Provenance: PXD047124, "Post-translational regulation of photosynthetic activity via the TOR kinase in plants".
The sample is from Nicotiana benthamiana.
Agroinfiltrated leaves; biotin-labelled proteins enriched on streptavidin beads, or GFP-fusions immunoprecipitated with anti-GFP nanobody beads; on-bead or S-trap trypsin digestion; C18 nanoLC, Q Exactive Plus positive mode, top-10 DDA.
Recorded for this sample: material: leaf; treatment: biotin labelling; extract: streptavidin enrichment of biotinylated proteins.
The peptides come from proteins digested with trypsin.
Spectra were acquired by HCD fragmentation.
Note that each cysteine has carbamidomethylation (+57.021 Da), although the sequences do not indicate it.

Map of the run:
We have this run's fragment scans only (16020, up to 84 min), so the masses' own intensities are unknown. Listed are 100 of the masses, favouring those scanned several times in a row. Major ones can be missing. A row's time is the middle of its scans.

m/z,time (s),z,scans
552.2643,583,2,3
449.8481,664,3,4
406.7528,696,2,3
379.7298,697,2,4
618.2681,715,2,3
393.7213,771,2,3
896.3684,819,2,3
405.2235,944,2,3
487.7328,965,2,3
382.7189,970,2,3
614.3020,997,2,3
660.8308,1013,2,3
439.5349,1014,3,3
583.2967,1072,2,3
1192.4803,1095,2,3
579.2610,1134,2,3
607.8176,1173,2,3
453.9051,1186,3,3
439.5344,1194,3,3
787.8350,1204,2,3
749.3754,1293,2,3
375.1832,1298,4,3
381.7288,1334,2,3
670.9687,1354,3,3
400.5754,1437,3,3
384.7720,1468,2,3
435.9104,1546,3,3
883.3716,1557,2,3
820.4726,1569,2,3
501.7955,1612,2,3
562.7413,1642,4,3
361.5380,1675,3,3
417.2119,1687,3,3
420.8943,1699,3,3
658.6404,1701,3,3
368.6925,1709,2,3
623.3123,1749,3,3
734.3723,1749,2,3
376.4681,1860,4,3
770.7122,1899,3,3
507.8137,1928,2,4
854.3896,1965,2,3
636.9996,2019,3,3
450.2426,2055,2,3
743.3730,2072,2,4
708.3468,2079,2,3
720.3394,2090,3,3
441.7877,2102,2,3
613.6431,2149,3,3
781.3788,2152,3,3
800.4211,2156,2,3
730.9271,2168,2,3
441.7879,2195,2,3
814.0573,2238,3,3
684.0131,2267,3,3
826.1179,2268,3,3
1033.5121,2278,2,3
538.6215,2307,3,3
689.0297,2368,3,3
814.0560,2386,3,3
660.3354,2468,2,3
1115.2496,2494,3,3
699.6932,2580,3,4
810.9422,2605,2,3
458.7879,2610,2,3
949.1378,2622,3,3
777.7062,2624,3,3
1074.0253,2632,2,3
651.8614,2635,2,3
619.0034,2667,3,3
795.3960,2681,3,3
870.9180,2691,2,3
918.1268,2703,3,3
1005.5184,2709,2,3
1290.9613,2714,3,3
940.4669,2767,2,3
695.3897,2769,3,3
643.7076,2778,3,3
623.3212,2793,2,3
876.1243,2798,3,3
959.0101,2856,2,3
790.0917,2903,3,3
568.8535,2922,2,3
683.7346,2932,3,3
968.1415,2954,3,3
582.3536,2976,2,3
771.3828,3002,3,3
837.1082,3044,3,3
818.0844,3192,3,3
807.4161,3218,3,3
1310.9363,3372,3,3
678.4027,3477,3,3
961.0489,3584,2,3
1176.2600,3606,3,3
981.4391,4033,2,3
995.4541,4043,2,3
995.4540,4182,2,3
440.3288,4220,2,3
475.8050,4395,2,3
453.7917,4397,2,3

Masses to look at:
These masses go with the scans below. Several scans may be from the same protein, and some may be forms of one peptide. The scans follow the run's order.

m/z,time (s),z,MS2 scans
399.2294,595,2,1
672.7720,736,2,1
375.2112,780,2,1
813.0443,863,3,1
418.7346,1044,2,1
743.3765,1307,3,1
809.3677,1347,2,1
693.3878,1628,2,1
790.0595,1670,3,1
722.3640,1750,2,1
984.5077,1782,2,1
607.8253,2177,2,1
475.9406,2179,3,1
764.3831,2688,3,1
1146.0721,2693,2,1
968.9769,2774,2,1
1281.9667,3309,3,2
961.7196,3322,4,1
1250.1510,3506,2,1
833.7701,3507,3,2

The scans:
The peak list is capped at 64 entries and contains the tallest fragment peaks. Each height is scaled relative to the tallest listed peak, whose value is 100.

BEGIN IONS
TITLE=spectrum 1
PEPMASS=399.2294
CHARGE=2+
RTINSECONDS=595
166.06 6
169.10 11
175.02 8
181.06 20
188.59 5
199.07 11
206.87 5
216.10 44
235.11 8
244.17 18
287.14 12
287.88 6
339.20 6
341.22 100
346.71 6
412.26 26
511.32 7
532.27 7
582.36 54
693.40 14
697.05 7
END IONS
Matched peaks:
- 244.17: y2
- 341.22: y3
- 412.26: y4
- 511.32: y5
- 582.36: y6
- 216.10: b2
- 287.14: b3
- 693.40: y7-NH3
- 199.07: b2-NH3
- 169.10: internal AP
Proposed peptide: SQAVAPPK (confident, 99%)

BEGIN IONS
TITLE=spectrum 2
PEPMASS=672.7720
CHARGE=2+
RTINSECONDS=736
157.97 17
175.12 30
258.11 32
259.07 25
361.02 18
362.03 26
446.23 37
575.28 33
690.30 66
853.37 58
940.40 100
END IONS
Matched peaks:
- 175.12: y1
- 446.23: y4
- 575.28: y5
- 690.30: y6
- 853.37: y7
- 940.40: y8
- 258.11: b3
Proposed peptide: GAEM(ox)SYDEAEAR (confident, 99%)

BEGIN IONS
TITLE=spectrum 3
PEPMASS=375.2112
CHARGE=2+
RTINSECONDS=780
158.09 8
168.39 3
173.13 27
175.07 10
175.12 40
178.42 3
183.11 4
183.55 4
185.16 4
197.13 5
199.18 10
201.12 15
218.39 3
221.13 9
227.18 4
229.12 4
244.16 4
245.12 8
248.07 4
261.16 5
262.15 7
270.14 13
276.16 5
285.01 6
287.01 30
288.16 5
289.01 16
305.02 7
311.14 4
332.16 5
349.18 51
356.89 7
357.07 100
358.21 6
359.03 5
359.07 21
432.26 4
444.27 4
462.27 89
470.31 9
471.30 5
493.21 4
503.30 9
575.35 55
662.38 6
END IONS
Matched peaks:
- 175.12: y1
- 262.15: y2
- 349.18: y3
- 462.27: y4
- 575.35: y5
- 662.38: y6
- 175.07: b2
- 288.16: b3
- 158.09: y1-NH3
- 245.12: y2-NH3
- 332.16: y3-NH3
- 270.14: b3-H2O
- 173.13: internal SL-CO
- 183.11: internal SL-H2O
- 199.18: internal LL-CO
- 201.12: internal SL
- 227.18: internal LL
Proposed peptide: SSLLSSR (confident, 99%)

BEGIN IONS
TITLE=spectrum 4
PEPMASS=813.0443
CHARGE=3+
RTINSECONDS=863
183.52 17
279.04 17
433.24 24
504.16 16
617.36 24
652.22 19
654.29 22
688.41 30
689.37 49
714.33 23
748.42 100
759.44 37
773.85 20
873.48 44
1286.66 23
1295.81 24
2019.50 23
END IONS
Matched peaks:
- 433.24: y4
- 617.36: y6
- 688.41: y7
- 759.44: y8
- 873.48: y9
Proposed peptide: SNGTSATDNTNATNNTNAAAIQSAK (possible, 60%)

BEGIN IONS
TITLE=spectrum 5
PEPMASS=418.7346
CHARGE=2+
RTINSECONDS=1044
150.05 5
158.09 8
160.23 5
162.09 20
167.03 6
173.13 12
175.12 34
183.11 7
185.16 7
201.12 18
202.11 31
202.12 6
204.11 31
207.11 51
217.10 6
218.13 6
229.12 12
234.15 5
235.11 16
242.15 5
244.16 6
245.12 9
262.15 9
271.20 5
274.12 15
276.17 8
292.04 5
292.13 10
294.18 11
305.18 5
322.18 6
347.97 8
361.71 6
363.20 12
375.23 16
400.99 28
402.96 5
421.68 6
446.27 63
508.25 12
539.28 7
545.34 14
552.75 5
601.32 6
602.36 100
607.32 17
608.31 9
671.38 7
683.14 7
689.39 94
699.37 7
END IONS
Matched peaks:
- 175.12: y1
- 262.15: y2
- 375.23: y3
- 446.27: y4
- 545.34: y5
- 602.36: y6
- 689.39: y7
- 235.11: b2
- 292.13: b3
- 158.09: y1-NH3
- 245.12: y2-NH3
- 671.38: y7-H2O
- 217.10: b2-H2O
- 274.12: b3-H2O
- 207.11: a2
- 173.13: internal IS-CO
- 183.11: internal IS-H2O
- 201.12: internal IS
Proposed peptide: FSGVAISR (confident, 99%)

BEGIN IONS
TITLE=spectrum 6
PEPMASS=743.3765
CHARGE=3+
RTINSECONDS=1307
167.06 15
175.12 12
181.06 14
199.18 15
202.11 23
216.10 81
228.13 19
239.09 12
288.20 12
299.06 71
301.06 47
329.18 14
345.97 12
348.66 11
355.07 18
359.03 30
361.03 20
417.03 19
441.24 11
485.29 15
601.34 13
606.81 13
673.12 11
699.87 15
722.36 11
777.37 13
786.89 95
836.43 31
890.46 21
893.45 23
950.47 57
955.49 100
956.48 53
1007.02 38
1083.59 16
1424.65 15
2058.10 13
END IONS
Matched peaks:
- 175.12: y1
- 288.20: y2
- 601.34: y5
- 955.49: y8
- 1083.59: y9
- 606.81: y10++
- 699.87: y12++
- 786.89: y14++
- 836.43: y15++
- 893.45: y16++
- 950.47: y17++
- 1007.02: y18++
- 216.10: b2
- 329.18: b3
- 228.13: internal LN
- 441.24: internal LNNV
Proposed peptide: SQLNNVSSSVEKPQESPELR (confident, 99%)

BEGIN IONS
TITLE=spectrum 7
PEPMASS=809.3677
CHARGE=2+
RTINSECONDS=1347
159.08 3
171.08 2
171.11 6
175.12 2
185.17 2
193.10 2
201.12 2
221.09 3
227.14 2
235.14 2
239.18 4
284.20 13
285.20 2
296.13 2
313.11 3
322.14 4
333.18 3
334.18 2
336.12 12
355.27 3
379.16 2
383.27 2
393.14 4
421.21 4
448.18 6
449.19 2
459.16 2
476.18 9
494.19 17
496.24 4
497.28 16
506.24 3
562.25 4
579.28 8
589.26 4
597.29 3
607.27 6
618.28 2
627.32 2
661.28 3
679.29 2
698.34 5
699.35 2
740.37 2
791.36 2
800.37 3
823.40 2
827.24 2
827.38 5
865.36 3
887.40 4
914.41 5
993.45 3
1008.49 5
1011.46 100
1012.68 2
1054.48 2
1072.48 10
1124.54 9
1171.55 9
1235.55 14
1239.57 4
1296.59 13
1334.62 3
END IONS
Matched peaks: none made
Proposed peptide: not identified

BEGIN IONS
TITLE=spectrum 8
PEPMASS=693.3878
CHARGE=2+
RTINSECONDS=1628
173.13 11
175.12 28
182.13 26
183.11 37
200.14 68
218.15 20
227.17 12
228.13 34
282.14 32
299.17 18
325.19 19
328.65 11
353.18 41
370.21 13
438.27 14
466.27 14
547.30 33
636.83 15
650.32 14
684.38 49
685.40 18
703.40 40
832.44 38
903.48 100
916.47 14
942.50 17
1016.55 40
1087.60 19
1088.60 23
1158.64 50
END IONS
Matched peaks:
- 218.15: y2
- 547.30: y5
- 703.40: y7
- 903.48: y9
- 1016.55: y10
- 1087.60: y11
- 1158.64: y12
- 228.13: b2
- 299.17: b3
- 370.21: b4
- 282.14: b3-NH3
- 353.18: b4-NH3
- 466.27: b5-NH3
- 200.14: a2
- 684.38: parent-H2O++
- 1088.60: y11 M+1
Proposed peptide: QVAALGE(me)GVSLEAK (likely, 75%)

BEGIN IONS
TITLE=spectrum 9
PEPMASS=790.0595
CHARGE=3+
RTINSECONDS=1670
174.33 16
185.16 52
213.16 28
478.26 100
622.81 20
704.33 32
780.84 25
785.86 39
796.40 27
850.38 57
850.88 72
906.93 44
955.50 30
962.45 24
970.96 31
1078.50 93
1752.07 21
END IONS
Matched peaks:
- 955.50: y8
- 478.26: y8++
- 622.81: y11++
- 704.33: y12++
- 785.86: y13++
- 850.38: y14++
- 906.93: y15++
- 970.96: y16++
- 1078.50: y18++
- 213.16: b2
- 962.45: y16-NH3++
- 185.16: a2
- 850.88: y14++ M+1
Proposed peptide: VLSQQIEYYSSDPNADRINR (probable, 90%)

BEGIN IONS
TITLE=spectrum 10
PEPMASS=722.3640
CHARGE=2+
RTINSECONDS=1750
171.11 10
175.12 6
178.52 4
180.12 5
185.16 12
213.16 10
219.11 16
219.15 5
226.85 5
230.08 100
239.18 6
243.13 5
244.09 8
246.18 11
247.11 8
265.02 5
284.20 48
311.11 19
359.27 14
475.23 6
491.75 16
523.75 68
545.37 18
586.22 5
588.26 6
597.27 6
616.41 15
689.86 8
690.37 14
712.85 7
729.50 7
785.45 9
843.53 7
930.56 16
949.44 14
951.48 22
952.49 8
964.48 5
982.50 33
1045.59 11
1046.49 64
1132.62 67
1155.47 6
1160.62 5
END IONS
Matched peaks: none made
Proposed peptide: no peptide assigned

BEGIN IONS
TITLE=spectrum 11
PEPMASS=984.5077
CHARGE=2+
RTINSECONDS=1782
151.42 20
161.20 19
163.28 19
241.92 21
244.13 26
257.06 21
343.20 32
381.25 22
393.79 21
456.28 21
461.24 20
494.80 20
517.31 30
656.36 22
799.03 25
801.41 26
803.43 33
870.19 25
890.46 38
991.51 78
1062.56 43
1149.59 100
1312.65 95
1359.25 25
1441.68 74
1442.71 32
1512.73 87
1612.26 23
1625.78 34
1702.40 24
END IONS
Matched peaks:
- 517.31: y5
- 803.43: y8
- 890.46: y9
- 991.51: y10
- 1062.56: y11
- 1149.59: y12
- 1312.65: y13
- 1441.68: y14
- 1512.73: y15
- 244.13: b3
- 343.20: b4
- 456.28: b5
- 656.36: b7
- 801.41: b8-H2O
Proposed peptide: GSVVLAEYSATSTNASAIAR (confident, 99%)

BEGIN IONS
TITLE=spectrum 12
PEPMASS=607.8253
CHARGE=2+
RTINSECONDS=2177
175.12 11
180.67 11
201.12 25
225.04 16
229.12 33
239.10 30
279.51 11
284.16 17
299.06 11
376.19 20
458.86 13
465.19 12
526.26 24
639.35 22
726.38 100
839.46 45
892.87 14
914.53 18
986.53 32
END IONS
Matched peaks:
- 175.12: y1
- 526.26: y4
- 639.35: y5
- 726.38: y6
- 839.46: y7
- 986.53: y8
- 229.12: b2
- 376.19: b3
- 201.12: a2
Proposed peptide: IDFISLSYTR (confident, 99%)

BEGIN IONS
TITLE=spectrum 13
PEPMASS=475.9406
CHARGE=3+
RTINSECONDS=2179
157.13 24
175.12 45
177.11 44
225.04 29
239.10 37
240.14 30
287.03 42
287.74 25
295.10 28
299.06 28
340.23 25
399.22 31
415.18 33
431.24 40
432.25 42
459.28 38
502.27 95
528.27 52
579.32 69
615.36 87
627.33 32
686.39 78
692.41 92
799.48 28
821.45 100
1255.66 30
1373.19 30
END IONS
Matched peaks:
- 175.12: y1
- 431.24: y3
- 502.27: y4
- 615.36: y5
- 686.39: y6
- 799.48: y7
- 415.18: b4
- 528.27: b5
- 627.33: b6
- 399.22: internal DAIV
Proposed peptide: VEDAIVLALAQQR (confident, 99%)

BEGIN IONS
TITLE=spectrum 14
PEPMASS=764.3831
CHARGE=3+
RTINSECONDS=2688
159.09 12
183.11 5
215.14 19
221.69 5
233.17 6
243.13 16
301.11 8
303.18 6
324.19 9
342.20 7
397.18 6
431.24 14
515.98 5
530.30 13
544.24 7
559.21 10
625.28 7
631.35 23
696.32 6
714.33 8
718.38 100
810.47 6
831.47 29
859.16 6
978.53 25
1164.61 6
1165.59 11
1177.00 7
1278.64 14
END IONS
Matched peaks:
- 303.18: y2
- 431.24: y3
- 530.30: y4
- 631.35: y5
- 718.38: y6
- 831.47: y7
- 978.53: y8
- 1164.61: y10
- 1278.64: y11
- 243.13: b2
- 342.20: b3
- 714.33: b7
- 324.19: b3-H2O
- 625.28: b6-H2O
- 696.32: b7-H2O
- 215.14: a2
- 301.11: internal NGE
- 159.09: immonium W
Proposed peptide: ELVADDAWLNGEFISTVQQR (confident, 99%)

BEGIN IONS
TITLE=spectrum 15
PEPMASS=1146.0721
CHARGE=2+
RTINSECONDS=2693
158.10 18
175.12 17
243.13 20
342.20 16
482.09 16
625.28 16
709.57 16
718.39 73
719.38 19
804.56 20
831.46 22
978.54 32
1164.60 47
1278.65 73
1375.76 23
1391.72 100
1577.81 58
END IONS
Same neutral mass as scan 14, in a different charge state and at about the same time. Shared peaks include scan 14's b2, b3, y6, y7, y8, y10 and y11.
Matched peaks:
- 175.12: y1
- 718.39: y6
- 831.46: y7
- 978.54: y8
- 1164.60: y10
- 1278.65: y11
- 1391.72: y12
- 1577.81: y13
- 243.13: b2
- 342.20: b3
- 625.28: b6-H2O
Proposed peptide: ELVADDAWLNGEFISTVQQR (confident, 99%)

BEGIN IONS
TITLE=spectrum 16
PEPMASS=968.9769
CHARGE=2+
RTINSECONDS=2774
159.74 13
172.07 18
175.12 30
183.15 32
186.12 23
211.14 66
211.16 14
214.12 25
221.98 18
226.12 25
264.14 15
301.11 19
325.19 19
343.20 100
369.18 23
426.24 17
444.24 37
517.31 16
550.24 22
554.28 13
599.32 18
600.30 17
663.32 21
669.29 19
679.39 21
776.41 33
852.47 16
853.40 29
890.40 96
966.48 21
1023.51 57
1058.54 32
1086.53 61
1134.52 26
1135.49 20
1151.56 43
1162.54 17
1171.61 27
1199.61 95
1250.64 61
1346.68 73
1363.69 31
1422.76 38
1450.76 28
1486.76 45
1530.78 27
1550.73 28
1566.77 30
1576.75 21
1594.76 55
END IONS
Matched peaks:
- 175.12: y1
- 853.40: y7
- 966.48: y8
- 1023.51: y9
- 1151.56: y10
- 1250.64: y11
- 1450.76: y13
- 172.07: b2
- 301.11: b3
- 1134.52: y10-NH3
- 1346.68: y12-NH3
- 669.29: b6-H2O
Proposed peptide: NGEWSIVQGLSIDEFSR (confident, 99%)

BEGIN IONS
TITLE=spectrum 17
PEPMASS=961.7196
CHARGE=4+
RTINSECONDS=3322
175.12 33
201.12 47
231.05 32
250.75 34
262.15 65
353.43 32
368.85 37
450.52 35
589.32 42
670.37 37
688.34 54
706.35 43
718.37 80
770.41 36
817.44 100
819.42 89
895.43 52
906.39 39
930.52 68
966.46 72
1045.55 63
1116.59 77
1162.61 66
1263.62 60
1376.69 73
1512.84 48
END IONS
Matched peaks:
- 175.12: y1
- 262.15: y2
- 589.32: y5
- 718.37: y6
- 817.44: y7
- 930.52: y8
- 1045.55: y9
- 1116.59: y10
- 201.12: b2
- 1263.62: b11
- 1376.69: b12
Proposed peptide: SLEEVPKTEYSIPDASSIQ(deam)AFM(ox)SQAADLVELVDSR via the M+1 peak (unlikely, 35%) or SLEEVPKTEYSIPDASSIQAFM(ox)SQ(deam)AADLVELVDSR via the M+1 peak (unlikely, 30%) or SLEEVPKTEYSIPDASSIQAFM(ox)SQAADLVELVDSR via the M+2 peak (unlikely, 25%)
Either deamidation, or the instrument picked a heavier isotope.

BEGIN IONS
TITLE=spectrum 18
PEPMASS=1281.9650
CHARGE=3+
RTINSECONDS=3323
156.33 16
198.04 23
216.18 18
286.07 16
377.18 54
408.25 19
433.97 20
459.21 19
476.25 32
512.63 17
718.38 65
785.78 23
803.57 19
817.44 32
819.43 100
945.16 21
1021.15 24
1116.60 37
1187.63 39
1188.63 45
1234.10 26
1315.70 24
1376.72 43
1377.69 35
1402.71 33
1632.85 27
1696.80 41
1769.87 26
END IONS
Matched peaks:
- 377.18: y3
- 476.25: y4
- 718.38: y6
- 817.44: y7
- 1116.60: y10
- 1187.63: y11
- 1315.70: y12
- 1402.71: y13
- 1696.80: y15
- 459.21: b4
- 1376.72: b12
- 1188.63: y11 M+1
Proposed peptide: SLEEVPKTEYSIPDASSIQAFM(ox)SQAADLVELVDSR via the M+2 peak (likely, 80%)

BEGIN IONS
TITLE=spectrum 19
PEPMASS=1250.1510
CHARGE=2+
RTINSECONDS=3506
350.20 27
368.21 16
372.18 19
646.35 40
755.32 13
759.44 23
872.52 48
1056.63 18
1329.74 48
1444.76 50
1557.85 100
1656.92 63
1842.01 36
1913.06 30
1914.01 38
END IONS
Matched peaks:
- 646.35: y6
- 759.44: y7
- 872.52: y8
- 1056.63: y10
- 1329.74: y13
- 1444.76: y14
- 1557.85: y15
- 1656.92: y16
- 1842.01: y18
- 1913.06: y19
- 755.32: b8-NH3
Proposed peptide: AEATDVANAVLDGTDAILLGAETLR (probable, 90%)

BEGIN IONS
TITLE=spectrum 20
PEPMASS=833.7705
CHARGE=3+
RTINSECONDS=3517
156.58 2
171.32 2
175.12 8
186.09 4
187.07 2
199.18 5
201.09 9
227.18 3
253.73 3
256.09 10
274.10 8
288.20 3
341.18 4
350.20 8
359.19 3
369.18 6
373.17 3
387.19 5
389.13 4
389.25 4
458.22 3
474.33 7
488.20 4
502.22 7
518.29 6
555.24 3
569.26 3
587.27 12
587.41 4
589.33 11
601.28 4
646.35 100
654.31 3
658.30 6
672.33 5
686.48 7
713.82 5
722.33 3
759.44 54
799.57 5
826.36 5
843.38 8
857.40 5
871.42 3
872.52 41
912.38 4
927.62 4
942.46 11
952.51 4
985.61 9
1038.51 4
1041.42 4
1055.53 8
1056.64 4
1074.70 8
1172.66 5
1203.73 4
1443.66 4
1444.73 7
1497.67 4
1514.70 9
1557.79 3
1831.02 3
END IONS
Same neutral mass as scan 19, at another charge and at about the same time. Recurring here: scan 19's y6, y7, y8 and y10.
Matched peaks:
- 175.12: y1
- 288.20: y2
- 389.25: y3
- 518.29: y4
- 589.33: y5
- 646.35: y6
- 759.44: y7
- 872.52: y8
- 985.61: y9
- 1056.64: y10
- 201.09: b2
- 373.17: b4
- 488.20: b5
- 587.27: b6
- 658.30: b7
- 843.38: b9
- 942.46: b10
- 1055.53: b11
- 1443.66: b15
- 1514.70: b16
- 569.26: b6-H2O
- 826.36: b9-NH3
- 1038.51: b11-NH3
- 1497.67: b16-NH3
- 186.09: internal AN
- 187.07: internal DA
- 199.18: internal IL-CO
- 227.18: internal IL
- 256.09: internal DGT-H2O
- 274.10: internal DGT
- 387.19: internal ATDV
- 389.13: internal DGTD
Proposed peptide: AEATDVANAVLDGTDAILLGAETLR (confident, 99%)

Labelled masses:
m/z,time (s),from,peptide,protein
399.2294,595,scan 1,SQAVAPPK,Dentin sialophosphoprotein (A0A1U7X9S0)
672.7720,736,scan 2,GAEM(ox)SYDEAEAR,a variant or close relative of Uncharacterized protein LOC104230617 isoform X1 (A0A1U7WPB4)
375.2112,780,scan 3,SSLLSSR,Glucosamine inositolphosphorylceramide transferase 1 (A0A1U7XBP3)
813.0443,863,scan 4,SNGTSATDNTNATNNTNAAAIQSAK (uncertain),"Uncharacterized protein LOC104230617 isoform X1 (A0A1U7WPB4), if the peptide is right"
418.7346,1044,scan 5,FSGVAISR,Glucosamine inositolphosphorylceramide transferase 1 (A0A1U7XBP3)
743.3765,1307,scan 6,SQLNNVSSSVEKPQESPELR,Dentin sialophosphoprotein (A0A1U7X9S0)
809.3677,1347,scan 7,no label,-
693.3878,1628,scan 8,QVAALGE(me)GVSLEAK (uncertain),"Uncharacterized protein LOC104230617 isoform X1 (A0A1U7WPB4), if the peptide is right"
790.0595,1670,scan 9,VLSQQIEYYSSDPNADRINR,Vesicle-associated membrane protein 711 (A0A1U7YTB2)
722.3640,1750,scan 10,no label,-
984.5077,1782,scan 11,GSVVLAEYSATSTNASAIAR,Vesicle-associated membrane protein 711 (A0A1U7YTB2)
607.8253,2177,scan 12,IDFISLSYTR,Pyruvate kinase (A0A1U7VR12)
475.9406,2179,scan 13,VEDAIVLALAQQR,Uncharacterized protein LOC104230617 isoform X1 (A0A1U7WPB4)
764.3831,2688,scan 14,ELVADDAWLNGEFISTVQQR,MD1
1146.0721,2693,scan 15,ELVADDAWLNGEFISTVQQR,MD1
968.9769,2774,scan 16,NGEWSIVQGLSIDEFSR,a variant or close relative of MD1
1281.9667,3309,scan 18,SLEEVPKTEYSIPDASSIQAFM(ox)SQAADLVELVDSR via the M+2 peak (uncertain),"Biotin carboxyl carrier protein of acetyl-CoA carboxylase (A0A1U7XZP5), if the peptide is right"
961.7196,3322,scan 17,SLEEVPKTEYSIPDASSIQ(deam)AFM(ox)SQAADLVELVDSR via the M+1 peak (uncertain),Biotin carboxyl carrier protein of acetyl-CoA carboxylase (A0A1U7XZP5)
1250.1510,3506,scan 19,AEATDVANAVLDGTDAILLGAETLR,Pyruvate kinase (A0A1U7VR12)
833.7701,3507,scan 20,AEATDVANAVLDGTDAILLGAETLR,Pyruvate kinase (A0A1U7VR12)

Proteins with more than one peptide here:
- Scans 1 and 6: 2 peptides of Dentin sialophosphoprotein (LOC104232231, A0A1U7X9S0, Nicotiana sylvestris). These scans cover residues 846-873 of its 1142 residues.
- Scans 2 and 13: 2 peptides of Uncharacterized protein LOC104230617 isoform X1 (LOC104230617, A0A1U7WPB4, Nicotiana sylvestris) or of its close relatives. Scans 4 and 8 may belong here too.
- Scans 3 and 5: 2 peptides of Glucosamine inositolphosphorylceramide transferase 1 (LOC104235082, A0A1U7XBP3, Nicotiana sylvestris). These scans cover residues 457-463 and 730-737 of its 776 residues.
- Scans 9 and 11: 2 peptides of Vesicle-associated membrane protein 711 (LOC104247672, A0A1U7YTB2, Nicotiana sylvestris). These scans cover residues 11-30 and 110-129 of its 220 residues.
- Scans 12, 19 and 20: 2 peptides of Pyruvate kinase (LOC104216056, A0A1U7VR12, Nicotiana sylvestris). These scans cover residues 221-230 and 328-352 of its 527 residues.
- Scans 14, 15 and 16: 2 peptides of Malate dehydrogenase (MD1, Q9FSF0, Nicotiana tabacum) or of its close relatives.